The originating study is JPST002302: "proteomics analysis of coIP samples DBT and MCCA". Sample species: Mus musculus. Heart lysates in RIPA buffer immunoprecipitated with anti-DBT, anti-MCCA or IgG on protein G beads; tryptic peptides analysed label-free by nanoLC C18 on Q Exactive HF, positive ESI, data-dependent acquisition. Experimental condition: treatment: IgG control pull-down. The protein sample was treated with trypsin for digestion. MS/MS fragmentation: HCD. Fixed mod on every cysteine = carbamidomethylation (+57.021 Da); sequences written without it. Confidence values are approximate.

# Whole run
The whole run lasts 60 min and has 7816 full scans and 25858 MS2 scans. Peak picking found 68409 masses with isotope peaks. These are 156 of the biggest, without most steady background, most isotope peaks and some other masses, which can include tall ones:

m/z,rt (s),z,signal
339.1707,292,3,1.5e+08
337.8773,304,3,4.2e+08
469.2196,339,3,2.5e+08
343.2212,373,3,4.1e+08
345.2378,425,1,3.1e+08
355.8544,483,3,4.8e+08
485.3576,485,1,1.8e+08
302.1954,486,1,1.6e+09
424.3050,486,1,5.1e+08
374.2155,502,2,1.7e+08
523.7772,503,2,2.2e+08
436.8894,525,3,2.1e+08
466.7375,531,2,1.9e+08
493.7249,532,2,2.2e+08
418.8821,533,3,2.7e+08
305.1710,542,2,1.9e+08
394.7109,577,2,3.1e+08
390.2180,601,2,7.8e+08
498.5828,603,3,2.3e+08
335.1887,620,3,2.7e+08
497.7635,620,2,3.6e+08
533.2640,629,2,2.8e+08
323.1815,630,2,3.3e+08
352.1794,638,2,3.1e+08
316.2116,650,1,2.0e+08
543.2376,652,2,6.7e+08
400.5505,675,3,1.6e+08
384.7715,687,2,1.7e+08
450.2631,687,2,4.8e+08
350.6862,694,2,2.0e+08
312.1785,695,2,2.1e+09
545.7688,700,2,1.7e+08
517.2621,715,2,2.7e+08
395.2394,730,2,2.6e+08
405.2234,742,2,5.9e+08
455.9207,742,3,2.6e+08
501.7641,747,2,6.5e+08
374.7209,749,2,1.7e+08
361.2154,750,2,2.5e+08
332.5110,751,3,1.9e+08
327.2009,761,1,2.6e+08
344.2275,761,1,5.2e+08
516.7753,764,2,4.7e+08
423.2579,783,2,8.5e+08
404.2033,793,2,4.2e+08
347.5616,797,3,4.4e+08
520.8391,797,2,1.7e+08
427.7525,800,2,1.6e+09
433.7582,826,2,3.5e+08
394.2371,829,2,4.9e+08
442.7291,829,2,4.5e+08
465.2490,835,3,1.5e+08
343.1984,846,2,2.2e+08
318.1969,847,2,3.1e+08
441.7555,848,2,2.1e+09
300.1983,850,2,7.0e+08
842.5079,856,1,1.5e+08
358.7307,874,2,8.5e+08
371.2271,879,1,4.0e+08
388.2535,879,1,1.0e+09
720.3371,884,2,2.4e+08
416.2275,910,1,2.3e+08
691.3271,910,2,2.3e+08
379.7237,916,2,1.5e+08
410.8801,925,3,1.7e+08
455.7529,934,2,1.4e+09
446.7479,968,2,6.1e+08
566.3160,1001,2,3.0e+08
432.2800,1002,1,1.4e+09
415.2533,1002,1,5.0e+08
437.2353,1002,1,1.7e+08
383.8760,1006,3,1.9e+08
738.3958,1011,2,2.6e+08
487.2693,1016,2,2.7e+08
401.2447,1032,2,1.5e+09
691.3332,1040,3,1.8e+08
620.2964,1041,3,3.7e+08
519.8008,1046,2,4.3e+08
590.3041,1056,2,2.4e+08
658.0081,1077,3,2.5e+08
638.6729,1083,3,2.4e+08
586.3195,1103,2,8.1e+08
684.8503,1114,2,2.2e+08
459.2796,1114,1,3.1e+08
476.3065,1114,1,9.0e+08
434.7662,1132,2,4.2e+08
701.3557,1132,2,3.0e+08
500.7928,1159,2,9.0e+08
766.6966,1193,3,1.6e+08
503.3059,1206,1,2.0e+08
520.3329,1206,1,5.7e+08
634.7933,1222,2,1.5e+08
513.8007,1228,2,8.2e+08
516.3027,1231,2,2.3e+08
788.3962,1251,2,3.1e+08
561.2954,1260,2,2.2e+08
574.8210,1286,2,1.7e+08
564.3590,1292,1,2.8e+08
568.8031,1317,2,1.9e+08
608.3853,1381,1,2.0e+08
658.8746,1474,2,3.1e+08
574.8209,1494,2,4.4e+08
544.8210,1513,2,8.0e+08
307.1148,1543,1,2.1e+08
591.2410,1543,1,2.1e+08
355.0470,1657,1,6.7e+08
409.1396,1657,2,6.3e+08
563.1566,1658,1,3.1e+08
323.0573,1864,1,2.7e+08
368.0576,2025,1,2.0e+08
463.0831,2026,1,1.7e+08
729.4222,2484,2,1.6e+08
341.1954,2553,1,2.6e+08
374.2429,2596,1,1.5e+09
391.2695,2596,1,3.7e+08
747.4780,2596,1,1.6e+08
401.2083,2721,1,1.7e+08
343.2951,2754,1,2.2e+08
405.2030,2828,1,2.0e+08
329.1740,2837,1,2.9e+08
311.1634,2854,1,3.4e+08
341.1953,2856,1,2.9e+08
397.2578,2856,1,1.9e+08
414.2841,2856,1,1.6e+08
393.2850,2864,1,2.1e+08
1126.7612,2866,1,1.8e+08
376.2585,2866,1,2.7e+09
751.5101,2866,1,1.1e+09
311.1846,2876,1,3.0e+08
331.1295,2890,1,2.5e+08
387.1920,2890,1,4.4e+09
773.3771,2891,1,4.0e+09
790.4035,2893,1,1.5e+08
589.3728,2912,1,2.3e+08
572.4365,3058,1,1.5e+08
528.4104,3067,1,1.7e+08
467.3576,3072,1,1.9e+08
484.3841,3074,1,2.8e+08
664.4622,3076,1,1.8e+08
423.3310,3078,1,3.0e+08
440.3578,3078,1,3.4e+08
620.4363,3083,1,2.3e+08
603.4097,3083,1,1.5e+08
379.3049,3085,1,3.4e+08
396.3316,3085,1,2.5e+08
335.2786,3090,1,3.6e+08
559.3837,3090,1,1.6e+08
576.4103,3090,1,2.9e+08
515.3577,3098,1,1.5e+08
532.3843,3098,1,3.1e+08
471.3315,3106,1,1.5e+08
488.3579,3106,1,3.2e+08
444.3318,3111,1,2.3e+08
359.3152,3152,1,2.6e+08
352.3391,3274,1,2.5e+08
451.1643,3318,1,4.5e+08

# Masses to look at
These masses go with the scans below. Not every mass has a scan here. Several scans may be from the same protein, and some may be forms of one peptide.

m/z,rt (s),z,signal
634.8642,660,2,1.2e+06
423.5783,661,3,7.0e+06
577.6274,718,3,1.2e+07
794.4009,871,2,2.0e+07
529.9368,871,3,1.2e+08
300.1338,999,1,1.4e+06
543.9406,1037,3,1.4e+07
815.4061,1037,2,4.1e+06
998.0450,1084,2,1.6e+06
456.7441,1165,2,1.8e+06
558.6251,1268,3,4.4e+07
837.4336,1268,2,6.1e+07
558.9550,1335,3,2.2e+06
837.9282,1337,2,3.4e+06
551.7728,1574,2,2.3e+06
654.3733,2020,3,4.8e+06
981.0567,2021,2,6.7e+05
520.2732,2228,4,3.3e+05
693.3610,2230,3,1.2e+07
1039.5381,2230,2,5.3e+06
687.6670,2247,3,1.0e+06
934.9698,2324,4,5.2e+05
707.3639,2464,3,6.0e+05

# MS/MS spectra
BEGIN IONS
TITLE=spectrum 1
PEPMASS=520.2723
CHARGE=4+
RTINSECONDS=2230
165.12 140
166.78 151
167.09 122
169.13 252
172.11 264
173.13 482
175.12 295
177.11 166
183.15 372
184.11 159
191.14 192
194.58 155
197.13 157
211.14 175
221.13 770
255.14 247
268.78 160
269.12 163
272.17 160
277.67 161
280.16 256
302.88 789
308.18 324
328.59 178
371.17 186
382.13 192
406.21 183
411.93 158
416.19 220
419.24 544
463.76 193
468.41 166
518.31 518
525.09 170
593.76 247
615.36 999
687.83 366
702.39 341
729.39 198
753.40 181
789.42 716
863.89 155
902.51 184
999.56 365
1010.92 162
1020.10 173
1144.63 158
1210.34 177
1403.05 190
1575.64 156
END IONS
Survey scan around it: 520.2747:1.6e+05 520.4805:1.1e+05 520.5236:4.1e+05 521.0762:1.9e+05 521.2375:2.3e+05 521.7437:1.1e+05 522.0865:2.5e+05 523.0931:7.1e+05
Fragment matches:
- 169.13: int. PV-CO
- 175.12: y1
- 183.15: int. PL-CO
- 197.13: int. PV
- 211.14: int. PL
- 221.13: a2
- 255.14: y2-NH3
- 272.17: y2
- 308.18: y5²⁺
- 416.19: b5-H2O
- 419.24: y3
- 518.31: y4
- 615.36: y5
- 702.39: y6
- 789.42: y7
- 902.51: y8
- 999.56: y9
Peptide matches:
1. TFGGAPGFSLGSPLSSPVFPR 90%

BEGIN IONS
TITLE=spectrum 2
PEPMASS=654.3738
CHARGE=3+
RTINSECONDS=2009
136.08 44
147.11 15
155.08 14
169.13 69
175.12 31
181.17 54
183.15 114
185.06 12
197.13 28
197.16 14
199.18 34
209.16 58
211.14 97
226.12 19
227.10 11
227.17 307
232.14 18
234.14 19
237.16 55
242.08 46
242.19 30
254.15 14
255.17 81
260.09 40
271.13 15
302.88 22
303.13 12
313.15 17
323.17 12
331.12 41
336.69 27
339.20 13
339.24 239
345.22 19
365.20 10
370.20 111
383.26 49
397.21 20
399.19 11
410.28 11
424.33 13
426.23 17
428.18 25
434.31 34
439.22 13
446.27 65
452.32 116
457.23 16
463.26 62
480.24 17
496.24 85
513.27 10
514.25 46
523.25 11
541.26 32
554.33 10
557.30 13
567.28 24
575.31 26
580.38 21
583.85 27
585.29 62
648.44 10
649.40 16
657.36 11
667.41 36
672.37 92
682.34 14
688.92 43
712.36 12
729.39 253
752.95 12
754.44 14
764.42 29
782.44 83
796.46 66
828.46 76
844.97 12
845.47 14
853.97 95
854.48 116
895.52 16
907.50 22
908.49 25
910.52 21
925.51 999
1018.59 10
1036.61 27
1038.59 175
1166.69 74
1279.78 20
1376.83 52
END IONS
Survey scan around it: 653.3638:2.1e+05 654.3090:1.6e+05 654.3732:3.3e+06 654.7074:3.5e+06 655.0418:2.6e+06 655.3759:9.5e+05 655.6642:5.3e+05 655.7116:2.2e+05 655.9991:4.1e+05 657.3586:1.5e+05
Fragment matches:
- 155.08: int. GP
- 169.13: int. PV-CO
- 175.12: y1
- 183.15: int. PI-CO
- 197.13: int. PV
- 211.14: int. PI
- 226.12: int. GAP
- 227.10: int. PE
- 227.17: a2
- 232.14: y2
- 237.16: b2-H2O
- 242.08: int. DSG-H2O
- 242.19: int. IK
- 254.15: int. PVG
- 255.17: b2
- 260.09: int. DSG
- 313.15: int. SGAP
- 331.12: int. DSGA
- 336.69: y6²⁺
- 339.20: int. GAPI
- 339.24: int. PIK
- 345.22: y3
- 365.20: y7²⁺
- 370.20: b3
- 410.28: int. APIK
- 439.22: b4-H2O
- 446.27: y4
- 452.32: int. PIKI
- 457.23: b4
- 463.26: y9²⁺
- 480.24: int. PVGPE
- 496.24: b5-H2O
- 514.25: b5
- 557.30: y5-H2O
- 567.28: b6-H2O
- 575.31: y5
- 583.85: y11²⁺
- 585.29: b6
- 648.44: int. PIKIPV
- 672.37: y6
- 682.34: b7
- 688.92: y13²⁺
- 712.36: y7-NH3
- 729.39: y7
- 752.95: y15²⁺
- 796.46: y16²⁺
- 828.46: y8
- 844.97: y17-H2O²⁺
- 845.47: y17-H2O²⁺+i
- 853.97: y17²⁺
- 854.48: y17²⁺+i
- 907.50: y9-H2O
- 908.49: y9-NH3
- 910.52: y18²⁺
- 925.51: y9
- 1018.59: b10-H2O
- 1036.61: b10
- 1038.59: y10
- 1166.69: y11
- 1279.78: y12
- 1376.83: y13
Peptide matches:
1. [+42.0106]-VLDSGAPIKIPVGPETLGR 99%

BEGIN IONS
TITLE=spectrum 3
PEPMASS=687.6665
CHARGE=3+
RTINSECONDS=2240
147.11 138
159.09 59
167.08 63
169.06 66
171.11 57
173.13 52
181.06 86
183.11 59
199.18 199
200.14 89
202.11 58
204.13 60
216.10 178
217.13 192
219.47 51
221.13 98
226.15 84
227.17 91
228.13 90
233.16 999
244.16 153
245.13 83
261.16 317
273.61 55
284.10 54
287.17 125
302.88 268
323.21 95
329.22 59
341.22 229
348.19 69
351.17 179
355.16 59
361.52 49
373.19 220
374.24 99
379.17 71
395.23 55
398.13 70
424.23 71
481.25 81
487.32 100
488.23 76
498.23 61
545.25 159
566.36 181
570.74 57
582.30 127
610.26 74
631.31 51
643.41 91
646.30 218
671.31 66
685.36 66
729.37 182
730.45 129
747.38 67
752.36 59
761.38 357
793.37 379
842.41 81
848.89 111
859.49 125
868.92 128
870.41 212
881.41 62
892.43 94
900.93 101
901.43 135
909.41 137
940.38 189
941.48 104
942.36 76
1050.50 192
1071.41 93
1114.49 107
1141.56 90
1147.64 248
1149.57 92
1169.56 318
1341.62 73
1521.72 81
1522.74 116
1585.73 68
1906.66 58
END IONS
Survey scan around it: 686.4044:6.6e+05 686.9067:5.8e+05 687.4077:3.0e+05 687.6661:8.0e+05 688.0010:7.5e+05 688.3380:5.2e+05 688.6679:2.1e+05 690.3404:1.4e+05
Fragment matches:
- 147.11: y1
- 204.13: y2
- 233.16: a2
- 261.16: b2
- 287.17: y3-CH4SO
- 348.19: b3
- 351.17: y3
- 373.19: int. QPF
- 424.23: y4-CH4SO
- 481.25: y5-CH4SO
- 488.23: y4
- 545.25: y5
- 582.30: y6-CH4SO
- 646.30: y6
- 671.31: y12²⁺
- 729.37: y7-CH4SO
- 793.37: y7
- 848.89: y15-NH3²⁺
- 868.92: y16-CH4SO²⁺
- 892.43: y8
- 900.93: y16²⁺
- 901.43: y16²⁺+i
- 1050.50: y10-CH4SO
- 1114.49: y10
- 1141.56: a10
- 1149.57: y11-CH4SO
- 1169.56: b10
- 1341.62: y12
- 1585.73: y14
Peptide matches:
1. FLSQPFQVAEVFTGHM[+15.9949]GK with a sodium ion in place of a proton (+21.982 Da); the site is not settled 90%

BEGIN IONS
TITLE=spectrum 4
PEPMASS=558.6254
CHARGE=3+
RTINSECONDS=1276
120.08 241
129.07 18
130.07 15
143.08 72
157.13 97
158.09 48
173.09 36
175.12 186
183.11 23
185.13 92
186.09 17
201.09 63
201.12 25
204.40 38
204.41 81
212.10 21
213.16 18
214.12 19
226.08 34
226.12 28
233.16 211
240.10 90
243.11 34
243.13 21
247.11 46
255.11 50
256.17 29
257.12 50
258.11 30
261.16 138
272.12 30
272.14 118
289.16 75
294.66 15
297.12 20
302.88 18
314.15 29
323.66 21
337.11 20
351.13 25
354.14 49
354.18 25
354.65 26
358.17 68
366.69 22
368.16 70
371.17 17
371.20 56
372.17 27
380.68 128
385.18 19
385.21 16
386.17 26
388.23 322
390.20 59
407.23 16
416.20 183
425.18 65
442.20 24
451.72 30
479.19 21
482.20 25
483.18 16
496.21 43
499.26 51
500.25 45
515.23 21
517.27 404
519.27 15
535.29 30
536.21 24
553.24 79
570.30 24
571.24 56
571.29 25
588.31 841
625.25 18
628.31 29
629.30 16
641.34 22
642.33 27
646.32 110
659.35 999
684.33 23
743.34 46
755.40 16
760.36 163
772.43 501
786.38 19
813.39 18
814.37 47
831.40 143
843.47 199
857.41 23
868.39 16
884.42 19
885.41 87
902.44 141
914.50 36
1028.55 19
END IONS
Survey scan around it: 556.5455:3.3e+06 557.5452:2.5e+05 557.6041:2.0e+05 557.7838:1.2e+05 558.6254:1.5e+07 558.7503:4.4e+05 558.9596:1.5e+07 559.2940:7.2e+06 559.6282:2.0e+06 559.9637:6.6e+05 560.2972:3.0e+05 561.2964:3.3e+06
Fragment matches:
- 120.08: F immonium
- 143.08: int. AA
- 157.13: int. AL-CO
- 158.09: y1-NH3
- 173.09: int. AE-CO
- 175.12: y1
- 185.13: int. AL
- 186.09: int. NA
- 201.09: int. AE
- 214.12: int. VN
- 233.16: a2
- 240.10: int. EQ-H2O
- 243.11: int. QN
- 243.13: int. LE
- 256.17: int. AAL
- 257.12: int. QQ
- 258.11: int. EQ
- 261.16: b2
- 272.12: int. AAE
- 272.14: y2-NH3
- 289.16: y2
- 294.66: y5²⁺
- 314.15: int. QNA
- 368.16: int. EQQ-H2O
- 371.17: int. QQN
- 371.20: y3-NH3
- 385.18: int. QNAA
- 385.21: int. LAAE
- 386.17: int. EQQ
- 388.23: y3
- 390.20: b3
- 442.20: int. QQNA
- 499.26: y4-H2O
- 500.25: b4-H2O
- 517.27: y4
- 570.30: y5-H2O
- 588.31: y5
- 628.31: b5-H2O
- 629.30: b5-NH3
- 641.34: y6-H2O
- 646.32: b5
- 659.35: y6
- 743.34: b6-NH3
- 755.40: y7-NH3
- 760.36: b6
- 772.43: y7
- 813.39: b7-H2O
- 814.37: b7-NH3
- 831.40: b7
- 843.47: y8
- 884.42: b8-H2O
- 885.41: b8-NH3
- 902.44: b8
- 914.50: y9
- 1028.55: y10
Peptide matches:
1. FLEQQNAALAAEVNR 99%

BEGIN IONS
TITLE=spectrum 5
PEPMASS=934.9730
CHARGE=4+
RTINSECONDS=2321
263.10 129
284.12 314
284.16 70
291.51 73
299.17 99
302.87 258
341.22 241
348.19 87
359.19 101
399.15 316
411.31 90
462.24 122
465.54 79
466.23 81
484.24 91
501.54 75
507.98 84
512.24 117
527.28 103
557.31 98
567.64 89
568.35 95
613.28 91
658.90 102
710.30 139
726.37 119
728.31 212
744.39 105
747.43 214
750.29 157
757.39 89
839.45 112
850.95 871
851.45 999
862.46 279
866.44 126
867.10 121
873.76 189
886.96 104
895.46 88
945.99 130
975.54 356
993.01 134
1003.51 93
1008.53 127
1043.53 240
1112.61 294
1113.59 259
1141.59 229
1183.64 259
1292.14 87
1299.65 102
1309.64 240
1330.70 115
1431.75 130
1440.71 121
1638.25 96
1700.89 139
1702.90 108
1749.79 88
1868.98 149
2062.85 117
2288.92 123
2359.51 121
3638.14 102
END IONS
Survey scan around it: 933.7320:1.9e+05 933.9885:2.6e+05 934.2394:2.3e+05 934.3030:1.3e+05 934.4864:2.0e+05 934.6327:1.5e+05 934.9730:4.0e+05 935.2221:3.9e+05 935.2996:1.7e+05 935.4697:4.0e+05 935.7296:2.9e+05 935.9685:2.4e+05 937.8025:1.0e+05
Fragment matches:
- 284.12: int. PAD
- 299.17: int. VQA
- 348.19: int. AIY
- 359.19: b4
- 399.15: int. PADD
- 512.24: int. PADDL
- 527.28: b6-H2O
- 567.64: y16³⁺
- 613.28: int. PADDLT
- 726.37: b8-H2O
- 744.39: b8
- 747.43: y7
- 839.45: b9-H2O
- 850.95: y16²⁺
- 851.45: y16²⁺+i
- 862.46: y8
- 975.54: y9
- 1003.51: y19²⁺
- 1112.61: y10
- 1183.64: y11
- 1309.64: y25²⁺
- 1330.70: y12
- 1431.75: y13
- 1440.71: y27²⁺
- 1700.89: y16
- 1868.98: y18
Peptide matches:
1. GSITSVQAIYVPADDLTDPAPATTFAHLDATTVLSR + a sodium ion in place of a proton (+21.982 Da) (site open) 40%

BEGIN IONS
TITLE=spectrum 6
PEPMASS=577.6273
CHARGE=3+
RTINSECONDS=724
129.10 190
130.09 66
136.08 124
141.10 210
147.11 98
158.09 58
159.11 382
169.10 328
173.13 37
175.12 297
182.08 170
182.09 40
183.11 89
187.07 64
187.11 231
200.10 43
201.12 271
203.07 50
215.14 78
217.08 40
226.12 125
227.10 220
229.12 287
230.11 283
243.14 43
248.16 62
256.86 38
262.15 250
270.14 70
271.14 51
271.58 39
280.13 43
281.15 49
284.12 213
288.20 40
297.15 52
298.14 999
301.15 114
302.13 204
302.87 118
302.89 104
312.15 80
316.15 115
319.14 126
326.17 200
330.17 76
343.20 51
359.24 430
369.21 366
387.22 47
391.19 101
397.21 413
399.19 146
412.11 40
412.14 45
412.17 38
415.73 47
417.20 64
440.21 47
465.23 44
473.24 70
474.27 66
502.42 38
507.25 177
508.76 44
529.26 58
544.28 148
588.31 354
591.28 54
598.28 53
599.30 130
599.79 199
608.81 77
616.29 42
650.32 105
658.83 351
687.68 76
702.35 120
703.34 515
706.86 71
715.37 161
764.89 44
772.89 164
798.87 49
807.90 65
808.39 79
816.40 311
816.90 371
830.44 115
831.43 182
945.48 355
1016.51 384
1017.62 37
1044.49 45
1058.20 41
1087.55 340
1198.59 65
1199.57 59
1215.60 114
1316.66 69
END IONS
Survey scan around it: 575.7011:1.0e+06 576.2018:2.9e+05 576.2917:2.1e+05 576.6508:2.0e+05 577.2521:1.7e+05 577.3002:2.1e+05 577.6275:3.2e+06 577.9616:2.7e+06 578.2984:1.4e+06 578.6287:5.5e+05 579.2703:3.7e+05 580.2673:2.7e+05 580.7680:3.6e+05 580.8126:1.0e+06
Fragment matches:
- 158.09: y1-NH3
- 159.11: a2
- 169.10: b2-H2O
- 175.12: y1
- 187.07: int. DA
- 187.11: b2
- 200.10: int. QA
- 201.12: int. DL-CO
- 203.07: int. SD
- 215.14: int. LT
- 229.12: int. DL
- 230.11: int. TQ
- 243.14: int. NK
- 271.14: int. QAA
- 284.12: b3-H2O
- 288.20: y2
- 298.14: int. SDL-H2O
- 301.15: int. TQA
- 302.13: b3
- 312.15: int. DLT-H2O
- 316.15: int. SDL
- 330.17: int. DLT
- 343.20: int. LTQ
- 359.24: y3
- 397.21: b4-H2O
- 417.20: int. SDLT
- 473.24: y8²⁺
- 474.27: y4
- 508.76: y9²⁺
- 544.28: y10²⁺
- 588.31: y5
- 599.30: y11-H2O²⁺
- 599.79: y11-NH3²⁺
- 650.32: y12-NH3²⁺
- 658.83: y12²⁺
- 703.34: y6
- 706.86: y13-NH3²⁺
- 772.89: y14²⁺
- 807.90: y15-NH3²⁺
- 816.40: y15²⁺
- 816.90: y15²⁺+i
- 831.43: y7
- 945.48: y8
- 1016.51: y9
- 1087.55: y10
- 1198.59: y11-NH3
- 1215.60: y11
- 1316.66: y12
Peptide matches:
1. VSDLTQAANKN[+0.9840]NDALR 60%
2. VSDLTQAAN[+0.9840]KNNDALR 40%
The site of the modification is ambiguous.

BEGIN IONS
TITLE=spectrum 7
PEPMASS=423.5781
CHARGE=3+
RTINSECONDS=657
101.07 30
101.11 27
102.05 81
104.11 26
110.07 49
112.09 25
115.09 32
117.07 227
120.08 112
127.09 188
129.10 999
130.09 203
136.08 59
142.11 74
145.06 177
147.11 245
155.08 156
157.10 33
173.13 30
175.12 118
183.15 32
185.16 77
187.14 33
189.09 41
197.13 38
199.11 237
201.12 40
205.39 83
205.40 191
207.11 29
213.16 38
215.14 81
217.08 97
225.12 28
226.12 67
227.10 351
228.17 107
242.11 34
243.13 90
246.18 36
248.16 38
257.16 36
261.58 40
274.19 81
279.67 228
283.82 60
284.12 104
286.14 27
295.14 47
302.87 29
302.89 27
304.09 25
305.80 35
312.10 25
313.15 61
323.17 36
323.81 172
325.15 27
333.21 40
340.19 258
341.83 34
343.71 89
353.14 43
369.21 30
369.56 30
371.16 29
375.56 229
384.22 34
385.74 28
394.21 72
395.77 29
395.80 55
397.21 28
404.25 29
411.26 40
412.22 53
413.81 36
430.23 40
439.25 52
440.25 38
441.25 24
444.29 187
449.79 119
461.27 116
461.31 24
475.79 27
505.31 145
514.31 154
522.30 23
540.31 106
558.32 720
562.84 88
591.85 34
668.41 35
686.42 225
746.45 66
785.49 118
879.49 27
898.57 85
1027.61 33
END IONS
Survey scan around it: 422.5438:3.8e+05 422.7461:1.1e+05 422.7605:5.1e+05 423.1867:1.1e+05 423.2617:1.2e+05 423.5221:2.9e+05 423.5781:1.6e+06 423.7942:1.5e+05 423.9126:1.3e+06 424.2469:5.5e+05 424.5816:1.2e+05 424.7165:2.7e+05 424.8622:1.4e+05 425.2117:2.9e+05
Fragment matches:
- 101.11: K immonium
- 102.05: E immonium
- 117.07: a2
- 129.10: y1-H2O
- 130.09: y1-NH3
- 145.06: b2
- 147.11: y1
- 226.12: int. PGA
- 228.17: y2-H2O
- 242.11: b3
- 246.18: y2
- 279.67: y6²⁺
- 284.12: int. GPE
- 313.15: int. PGAS
- 333.21: y3
- 340.19: int. PEL
- 343.71: y7²⁺
- 353.14: b4-H2O
- 371.16: b4
- 375.56: y11³⁺
- 397.21: int. GPEL
- 404.25: y4
- 412.22: int. PGASV
- 439.25: int. PELV
- 449.79: y9²⁺
- 461.27: y5
- 505.31: y10-H2O²⁺
- 514.31: y10²⁺
- 540.31: y6-H2O
- 558.32: y6
- 562.84: y11²⁺
- 668.41: y7-H2O
- 686.42: y7
- 785.49: y8
- 898.57: y9
- 1027.61: y10
Peptide matches:
1. SGPELVKPGASVK 99%

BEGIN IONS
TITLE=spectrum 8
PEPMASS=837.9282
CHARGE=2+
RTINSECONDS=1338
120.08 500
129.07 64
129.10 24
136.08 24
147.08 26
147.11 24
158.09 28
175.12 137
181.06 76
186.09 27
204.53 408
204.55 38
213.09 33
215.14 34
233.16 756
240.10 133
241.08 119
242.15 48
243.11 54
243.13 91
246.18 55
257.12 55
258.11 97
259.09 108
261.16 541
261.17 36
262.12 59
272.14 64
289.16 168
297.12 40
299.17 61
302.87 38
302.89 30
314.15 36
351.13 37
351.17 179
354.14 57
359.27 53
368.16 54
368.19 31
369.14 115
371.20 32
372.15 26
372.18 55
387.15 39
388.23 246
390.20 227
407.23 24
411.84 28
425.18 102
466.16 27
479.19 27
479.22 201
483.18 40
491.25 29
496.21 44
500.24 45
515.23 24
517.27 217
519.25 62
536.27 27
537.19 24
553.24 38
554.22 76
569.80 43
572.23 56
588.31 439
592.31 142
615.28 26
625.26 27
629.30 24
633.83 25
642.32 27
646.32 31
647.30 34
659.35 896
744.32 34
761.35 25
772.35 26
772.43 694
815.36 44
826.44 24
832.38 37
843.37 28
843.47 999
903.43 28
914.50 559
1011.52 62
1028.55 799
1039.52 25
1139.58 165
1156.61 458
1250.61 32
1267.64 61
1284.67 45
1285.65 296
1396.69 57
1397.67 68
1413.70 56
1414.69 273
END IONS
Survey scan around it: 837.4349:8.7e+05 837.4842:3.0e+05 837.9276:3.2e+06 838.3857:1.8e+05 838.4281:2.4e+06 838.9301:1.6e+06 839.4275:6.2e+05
Compared with scan 4, this peptide measures about 0.99 Da heavier. Shared peaks include that scan's y3, y4, y5, y6, y7, y8, y9 and y10. Moved by the same mass: that scan's b5 to 647.30, b6 to 761.35, b7 to 832.38.
Fragment matches:
- 120.08: F immonium
- 158.09: y1-NH3
- 175.12: y1
- 186.09: int. NA
- 215.14: int. LE-CO
- 233.16: a2
- 241.08: int. EQ[+0.9840]-H2O
- 243.11: int. QN
- 243.13: int. LE
- 257.12: int. NAA
- 258.11: int. Q[+0.9840]Q
- 259.09: int. EQ[+0.9840]
- 261.16: b2
- 272.14: y2-NH3
- 289.16: y2
- 314.15: int. QNA
- 369.14: int. EQ[+0.9840]Q-H2O
- 372.15: int. Q[+0.9840]QN
- 372.18: int. LEQ[+0.9840]
- 387.15: int. EQ[+0.9840]Q
- 388.23: y3
- 390.20: b3
- 491.25: a4
- 500.24: y4-NH3
- 517.27: y4
- 519.25: b4
- 569.80: y11-H2O²⁺
- 588.31: y5
- 642.32: y6-NH3
- 647.30: b5
- 659.35: y6
- 744.32: b6-NH3
- 761.35: b6
- 772.43: y7
- 815.36: b7-NH3
- 826.44: y8-NH3
- 832.38: b7
- 843.47: y8
- 914.50: y9
- 1011.52: y10-NH3
- 1028.55: y10
- 1139.58: y11-NH3
- 1156.61: y11
- 1267.64: y12-H2O
- 1285.65: y12
- 1396.69: y13-H2O
- 1397.67: y13-NH3
- 1414.69: y13
Peptide matches:
1. FLEQ[+0.9840]QNAALAAEVNR 99%

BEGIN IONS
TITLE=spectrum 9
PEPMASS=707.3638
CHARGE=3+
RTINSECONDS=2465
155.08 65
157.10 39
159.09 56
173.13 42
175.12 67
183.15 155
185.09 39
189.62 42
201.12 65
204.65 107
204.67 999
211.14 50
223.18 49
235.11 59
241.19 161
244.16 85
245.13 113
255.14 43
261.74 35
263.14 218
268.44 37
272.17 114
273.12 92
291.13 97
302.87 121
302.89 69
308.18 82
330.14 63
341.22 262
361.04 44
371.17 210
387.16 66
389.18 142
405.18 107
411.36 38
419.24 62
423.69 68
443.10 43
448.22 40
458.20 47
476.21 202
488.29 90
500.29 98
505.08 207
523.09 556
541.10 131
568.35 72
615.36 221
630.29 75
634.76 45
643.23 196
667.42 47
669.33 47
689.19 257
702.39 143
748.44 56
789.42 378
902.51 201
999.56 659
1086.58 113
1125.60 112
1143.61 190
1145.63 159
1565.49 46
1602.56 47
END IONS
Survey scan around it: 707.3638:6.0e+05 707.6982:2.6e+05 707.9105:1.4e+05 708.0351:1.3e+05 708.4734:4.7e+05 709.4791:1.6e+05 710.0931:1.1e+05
Relative to scan 1, this peptide measures about 42.01 Da heavier. The peaks in common include scan 1's y2, y3, y5, y5²⁺, y6, y7, y8 and y9.
Fragment matches:
- 175.12: y1
- 255.14: y2-NH3
- 263.14: a2
- 272.17: y2
- 273.12: b2-H2O
- 291.13: b2
- 308.18: y5²⁺
- 330.14: b3-H2O
- 387.16: b4-H2O
- 389.18: int. PGFS
- 405.18: b4
- 419.24: y3
- 448.22: a5
- 458.20: b5-H2O
- 476.21: b5
- 500.29: y9²⁺
- 615.36: y5
- 630.29: b7
- 702.39: y6
- 789.42: y7
- 902.51: y8
- 999.56: y9
- 1086.58: y10
- 1125.60: y11-H2O
- 1143.61: y11
Peptide matches:
1. [+42.0106]-TFGGAPGFSLGSPLSSPVFPR 80%

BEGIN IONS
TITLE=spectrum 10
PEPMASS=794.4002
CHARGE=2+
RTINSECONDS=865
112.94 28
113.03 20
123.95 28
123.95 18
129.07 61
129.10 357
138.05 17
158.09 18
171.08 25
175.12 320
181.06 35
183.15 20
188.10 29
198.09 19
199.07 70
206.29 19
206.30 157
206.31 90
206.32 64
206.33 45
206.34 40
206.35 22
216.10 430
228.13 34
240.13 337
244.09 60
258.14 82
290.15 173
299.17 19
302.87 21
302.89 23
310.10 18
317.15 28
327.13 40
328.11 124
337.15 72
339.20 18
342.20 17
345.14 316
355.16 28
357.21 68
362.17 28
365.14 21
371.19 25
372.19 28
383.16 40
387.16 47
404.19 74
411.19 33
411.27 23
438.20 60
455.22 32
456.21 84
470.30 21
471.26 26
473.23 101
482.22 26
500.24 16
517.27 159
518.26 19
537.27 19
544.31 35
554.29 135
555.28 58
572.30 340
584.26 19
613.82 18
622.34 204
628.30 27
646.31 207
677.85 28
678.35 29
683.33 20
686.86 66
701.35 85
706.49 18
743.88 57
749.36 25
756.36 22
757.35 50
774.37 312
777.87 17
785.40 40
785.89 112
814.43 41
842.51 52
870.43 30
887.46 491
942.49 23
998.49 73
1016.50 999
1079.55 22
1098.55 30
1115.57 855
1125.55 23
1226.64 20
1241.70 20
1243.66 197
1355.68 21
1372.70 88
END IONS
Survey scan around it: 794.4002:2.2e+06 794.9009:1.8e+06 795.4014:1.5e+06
Fragment matches:
- 158.09: y1-NH3
- 175.12: y1
- 188.10: a2
- 198.09: b2-H2O
- 199.07: b2-NH3
- 216.10: b2
- 228.13: int. LN
- 240.13: int. EK-H2O
- 244.09: int. NE
- 258.14: int. EK
- 290.15: y2
- 317.15: a3
- 327.13: b3-H2O
- 328.11: b3-NH3
- 339.20: int. EKV-H2O
- 342.20: int. VEL
- 345.14: b3
- 357.21: int. EKV
- 371.19: int. ELQ
- 372.19: int. NEK
- 387.16: y3-NH3
- 404.19: y3
- 455.22: b4-H2O
- 456.21: b4-NH3
- 470.30: int. KVEL
- 471.26: int. NEKV
- 473.23: b4
- 500.24: y4-NH3
- 517.27: y4
- 544.31: a5
- 554.29: b5-H2O
- 555.28: b5-NH3
- 572.30: b5
- 613.82: y10-NH3²⁺
- 622.34: y10²⁺
- 628.30: y5-H2O
- 646.31: y5
- 677.85: y11-H2O²⁺
- 678.35: y11-H2O²⁺+i
- 683.33: b6-H2O
- 686.86: y11²⁺
- 701.35: b6
- 743.88: y12²⁺
- 756.36: y6-H2O
- 757.35: y6-NH3
- 774.37: y6
- 785.40: precursor-H2O²⁺
- 785.89: precursor-NH3²⁺
- 814.43: b7
- 870.43: y7-NH3
- 887.46: y7
- 942.49: b8
- 998.49: y8-H2O
- 1016.50: y8
- 1115.57: y9
- 1226.64: y10-NH3
- 1243.66: y10
- 1355.68: y11-NH3
- 1372.70: y11
Peptide matches:
1. TNEKVELQELNDR 99%

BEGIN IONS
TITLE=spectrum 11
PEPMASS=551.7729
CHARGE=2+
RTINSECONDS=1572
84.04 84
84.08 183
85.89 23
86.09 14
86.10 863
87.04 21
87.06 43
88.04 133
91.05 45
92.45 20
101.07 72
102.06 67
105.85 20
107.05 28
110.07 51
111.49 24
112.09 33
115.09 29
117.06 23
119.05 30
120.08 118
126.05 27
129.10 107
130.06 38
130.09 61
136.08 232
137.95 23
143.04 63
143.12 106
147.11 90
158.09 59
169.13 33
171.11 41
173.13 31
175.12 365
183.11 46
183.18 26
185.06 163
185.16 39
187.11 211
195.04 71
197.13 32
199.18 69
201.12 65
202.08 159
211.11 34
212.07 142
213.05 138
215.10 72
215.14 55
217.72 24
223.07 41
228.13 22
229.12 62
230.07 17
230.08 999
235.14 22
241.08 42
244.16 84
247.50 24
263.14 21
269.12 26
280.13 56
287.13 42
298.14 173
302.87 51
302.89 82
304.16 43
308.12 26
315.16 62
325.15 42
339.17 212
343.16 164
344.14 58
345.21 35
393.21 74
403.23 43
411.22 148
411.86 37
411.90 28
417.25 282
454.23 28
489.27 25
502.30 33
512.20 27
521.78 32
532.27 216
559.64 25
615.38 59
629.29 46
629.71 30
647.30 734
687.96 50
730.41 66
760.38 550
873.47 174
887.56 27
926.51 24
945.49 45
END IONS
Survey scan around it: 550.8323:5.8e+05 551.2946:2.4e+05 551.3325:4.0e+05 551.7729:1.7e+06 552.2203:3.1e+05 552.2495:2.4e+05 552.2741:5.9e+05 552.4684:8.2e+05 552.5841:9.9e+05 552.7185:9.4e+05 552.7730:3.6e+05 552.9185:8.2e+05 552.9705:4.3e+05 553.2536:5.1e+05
Fragment matches:
- 86.10: L/I immonium
- 87.06: N immonium
- 88.04: a1
- 112.09: R-NH3 immonium
- 158.09: y1-NH3
- 175.12: y1
- 201.12: int. ID-CO
- 202.08: a2
- 212.07: b2-H2O
- 213.05: b2-NH3
- 228.13: int. NL
- 229.12: int. ID
- 230.08: b2
- 287.13: y2-NH3
- 304.16: y2
- 315.16: a3
- 325.15: b3-H2O
- 343.16: b3
- 344.14: int. IDD
- 417.25: y3
- 532.27: y4
- 629.29: y5-H2O
- 647.30: y5
- 760.38: y6
- 873.47: y7
Peptide matches:
1. DNLIDDLQ[+0.9840]R 99%

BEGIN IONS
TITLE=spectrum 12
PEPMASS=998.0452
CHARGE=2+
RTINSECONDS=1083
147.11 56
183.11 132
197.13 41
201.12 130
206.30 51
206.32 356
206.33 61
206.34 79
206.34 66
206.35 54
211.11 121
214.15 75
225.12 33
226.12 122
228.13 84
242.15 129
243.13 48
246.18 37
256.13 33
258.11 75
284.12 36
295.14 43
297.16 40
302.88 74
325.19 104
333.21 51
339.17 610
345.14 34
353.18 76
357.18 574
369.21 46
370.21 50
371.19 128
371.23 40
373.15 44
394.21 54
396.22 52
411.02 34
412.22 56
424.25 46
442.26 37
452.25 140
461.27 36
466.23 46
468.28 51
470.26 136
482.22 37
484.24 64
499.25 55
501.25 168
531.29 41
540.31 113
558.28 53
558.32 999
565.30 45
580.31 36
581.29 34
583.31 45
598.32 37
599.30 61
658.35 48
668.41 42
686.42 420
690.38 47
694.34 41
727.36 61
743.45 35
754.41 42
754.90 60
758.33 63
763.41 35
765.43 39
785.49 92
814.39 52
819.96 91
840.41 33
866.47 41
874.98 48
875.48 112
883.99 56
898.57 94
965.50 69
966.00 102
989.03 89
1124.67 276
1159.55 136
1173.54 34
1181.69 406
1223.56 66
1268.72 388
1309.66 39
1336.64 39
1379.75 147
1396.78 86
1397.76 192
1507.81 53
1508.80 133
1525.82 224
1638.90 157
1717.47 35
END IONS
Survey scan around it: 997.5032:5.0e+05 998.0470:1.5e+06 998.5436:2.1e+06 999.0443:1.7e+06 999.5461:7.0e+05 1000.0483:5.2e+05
Relative to scan 7, this peptide measures about 726.36 Da heavier. The peaks in common include scan 7's y1, y2, y3, y5, y6, y7, y8 and y9.
Fragment matches:
- 147.11: y1
- 201.12: a2
- 211.11: b2-H2O
- 214.15: int. QL-CO
- 225.12: int. EL-H2O
- 226.12: int. PGA
- 228.13: int. VQ
- 242.15: int. QL
- 243.13: int. EL
- 246.18: y2
- 258.11: int. QE
- 284.12: int. GPE
- 333.21: y3
- 339.17: b3-H2O
- 345.14: int. QES
- 353.18: int. LQE-H2O
- 357.18: b3
- 370.21: int. QLQ
- 371.19: int. LQE
- 412.22: int. PGASV
- 442.26: a4
- 452.25: b4-H2O
- 461.27: y5
- 470.26: b4
- 499.25: int. QLQE
- 540.31: y6-H2O
- 558.32: y6
- 580.31: b5-H2O
- 581.29: b5-NH3
- 598.32: b5
- 668.41: y7-H2O
- 686.42: y7
- 690.38: y14-H2O²⁺
- 727.36: b6
- 754.41: y15-H2O²⁺
- 754.90: y15-NH3²⁺
- 763.41: y15²⁺
- 785.49: y8
- 814.39: b7
- 819.96: y16²⁺
- 874.98: y17-H2O²⁺
- 875.48: y17-NH3²⁺
- 883.99: y17²⁺
- 898.57: y9
- 989.03: precursor-H2O²⁺
- 1124.67: y11
- 1181.69: y12
- 1268.72: y13
- 1309.66: b12
- 1379.75: y14-H2O
- 1397.76: y14
- 1507.81: y15-H2O
- 1508.80: y15-NH3
- 1525.82: y15
- 1638.90: y16
Peptide matches:
1. EVQLQESGPELVKPGASVK 99%

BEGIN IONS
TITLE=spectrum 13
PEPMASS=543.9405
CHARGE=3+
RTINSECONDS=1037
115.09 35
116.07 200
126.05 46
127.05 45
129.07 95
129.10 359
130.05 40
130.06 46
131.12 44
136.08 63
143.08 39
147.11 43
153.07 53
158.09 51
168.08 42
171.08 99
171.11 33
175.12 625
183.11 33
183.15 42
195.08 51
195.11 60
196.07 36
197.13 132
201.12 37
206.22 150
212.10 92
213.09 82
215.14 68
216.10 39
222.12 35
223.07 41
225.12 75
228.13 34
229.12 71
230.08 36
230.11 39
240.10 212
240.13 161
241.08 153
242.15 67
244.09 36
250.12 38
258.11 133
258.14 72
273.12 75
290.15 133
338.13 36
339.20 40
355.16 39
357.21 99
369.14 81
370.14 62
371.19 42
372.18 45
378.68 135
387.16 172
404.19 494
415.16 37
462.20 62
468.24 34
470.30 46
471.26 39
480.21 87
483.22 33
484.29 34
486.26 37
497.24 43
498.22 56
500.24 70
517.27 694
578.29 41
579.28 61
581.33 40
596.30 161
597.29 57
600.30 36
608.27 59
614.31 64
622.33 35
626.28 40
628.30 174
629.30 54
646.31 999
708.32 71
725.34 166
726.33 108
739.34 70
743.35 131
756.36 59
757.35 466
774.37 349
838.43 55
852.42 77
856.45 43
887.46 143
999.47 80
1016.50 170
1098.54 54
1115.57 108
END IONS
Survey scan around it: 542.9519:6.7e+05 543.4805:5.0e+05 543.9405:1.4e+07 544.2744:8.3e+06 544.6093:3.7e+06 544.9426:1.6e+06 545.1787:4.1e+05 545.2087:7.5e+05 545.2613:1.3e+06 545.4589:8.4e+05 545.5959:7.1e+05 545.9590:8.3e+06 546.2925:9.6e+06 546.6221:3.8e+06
Relative to scan 10, this peptide measures about 42.01 Da heavier. Shared peaks include scan 10's y3, y4, y5, y6, y7, y8, y9 and y10²⁺. Moved by the same mass: that scan's b2 to 258.11, b5 to 614.31, b6 to 743.35, b7 to 856.45.
Fragment matches:
- 116.07: a1
- 158.09: y1-NH3
- 175.12: y1
- 201.12: int. VE-CO
- 216.10: int. NE-CO
- 228.13: int. LN
- 229.12: int. VE
- 230.08: int. ND
- 230.11: a2
- 240.10: b2-H2O
- 240.13: int. EK-H2O
- 241.08: b2-NH3
- 242.15: int. LQ
- 244.09: int. NE
- 258.11: b2
- 258.14: int. EK
- 273.12: y2-NH3
- 290.15: y2
- 339.20: int. EKV-H2O
- 357.21: int. EKV
- 369.14: b3-H2O
- 371.19: int. ELQ
- 372.18: b6²⁺
- 378.68: y6-H2O²⁺
- 387.16: y3-NH3
- 404.19: y3
- 470.30: int. KVEL
- 471.26: int. NEKV
- 486.26: int. EKVE
- 497.24: b4-H2O
- 498.22: b4-NH3
- 500.24: y4-NH3
- 517.27: y4
- 596.30: b5-H2O
- 597.29: b5-NH3
- 614.31: b5
- 622.33: y10²⁺
- 628.30: y5-H2O
- 646.31: y5
- 725.34: b6-H2O
- 726.33: b6-NH3
- 743.35: b6
- 756.36: y6-H2O
- 757.35: y6-NH3
- 774.37: y6
- 838.43: b7-H2O
- 856.45: b7
- 887.46: y7
- 999.47: y8-NH3
- 1016.50: y8
- 1098.54: y9-NH3
- 1115.57: y9
Peptide matches:
1. [+42.0106]-TNEKVELQELNDR 99%

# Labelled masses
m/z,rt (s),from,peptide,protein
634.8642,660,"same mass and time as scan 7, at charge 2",SGPELVKPGASVK,Ighg (or a close relative)
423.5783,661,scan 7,SGPELVKPGASVK,Ighg (or a close relative)
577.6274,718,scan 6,VSDLTQAANKN[+0.9840]NDALR (site uncertain),Des
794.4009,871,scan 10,TNEKVELQELNDR,Des (or a close relative)
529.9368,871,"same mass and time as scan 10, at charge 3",TNEKVELQELNDR,Des (or a close relative)
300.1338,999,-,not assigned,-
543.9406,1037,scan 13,[+42.0106]-TNEKVELQELNDR,Des (or a close relative)
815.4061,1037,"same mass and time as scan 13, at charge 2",[+42.0106]-TNEKVELQELNDR,Des (or a close relative)
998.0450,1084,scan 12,EVQLQESGPELVKPGASVK,a variant or close relative of Ighg
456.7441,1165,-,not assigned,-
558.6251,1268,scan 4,FLEQQNAALAAEVNR,Des
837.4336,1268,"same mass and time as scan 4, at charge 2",FLEQQNAALAAEVNR,Des
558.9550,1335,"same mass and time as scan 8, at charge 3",FLEQ[+0.9840]QNAALAAEVNR,Des
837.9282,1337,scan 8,FLEQ[+0.9840]QNAALAAEVNR,Des
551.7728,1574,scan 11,DNLIDDLQ[+0.9840]R,Des
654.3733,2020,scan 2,[+42.0106]-VLDSGAPIKIPVGPETLGR,Atp5f1b
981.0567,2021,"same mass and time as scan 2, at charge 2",[+42.0106]-VLDSGAPIKIPVGPETLGR,Atp5f1b
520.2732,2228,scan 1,TFGGAPGFSLGSPLSSPVFPR,Des
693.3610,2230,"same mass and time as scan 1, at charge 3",TFGGAPGFSLGSPLSSPVFPR,Des
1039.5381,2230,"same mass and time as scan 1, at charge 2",TFGGAPGFSLGSPLSSPVFPR,Des
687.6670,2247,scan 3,FLSQPFQVAEVFTGHM[+15.9949]GK with a sodium ion in place of a proton (+21.982 Da); the site is not settled,Atp5f1b
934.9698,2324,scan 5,GSITSVQAIYVPADDLTDPAPATTFAHLDATTVLSR with a sodium ion in place of a proton (+21.982 Da); the site is not settled (only a guess),"Atp5f1b, if the peptide is right"
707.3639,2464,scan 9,[+42.0106]-TFGGAPGFSLGSPLSSPVFPR (uncertain),"Des, if the peptide is right"

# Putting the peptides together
- Scans 1, 4, 6, 8, 10, 11 and 13: 5 peptides of Desmin (Des, P31001). These scans cover residues 17-37, 105-117, 127-141, 180-188 and 299-314 of its 469 residues. 1 of the peptides could also come from a close relative. Scan 9 may belong here too.
- Scans 2 and 3: 2 peptides of ATP synthase F(1) complex catalytic subunit beta, mitochondrial (Atp5f1b, P56480). These scans cover residues 125-143 and 463-480 of its 529 residues. Scan 5 may belong here too.
- Scans 7 and 12: 2 peptides of Ighg protein (Ighg, Q8R3H6) or of its close relatives.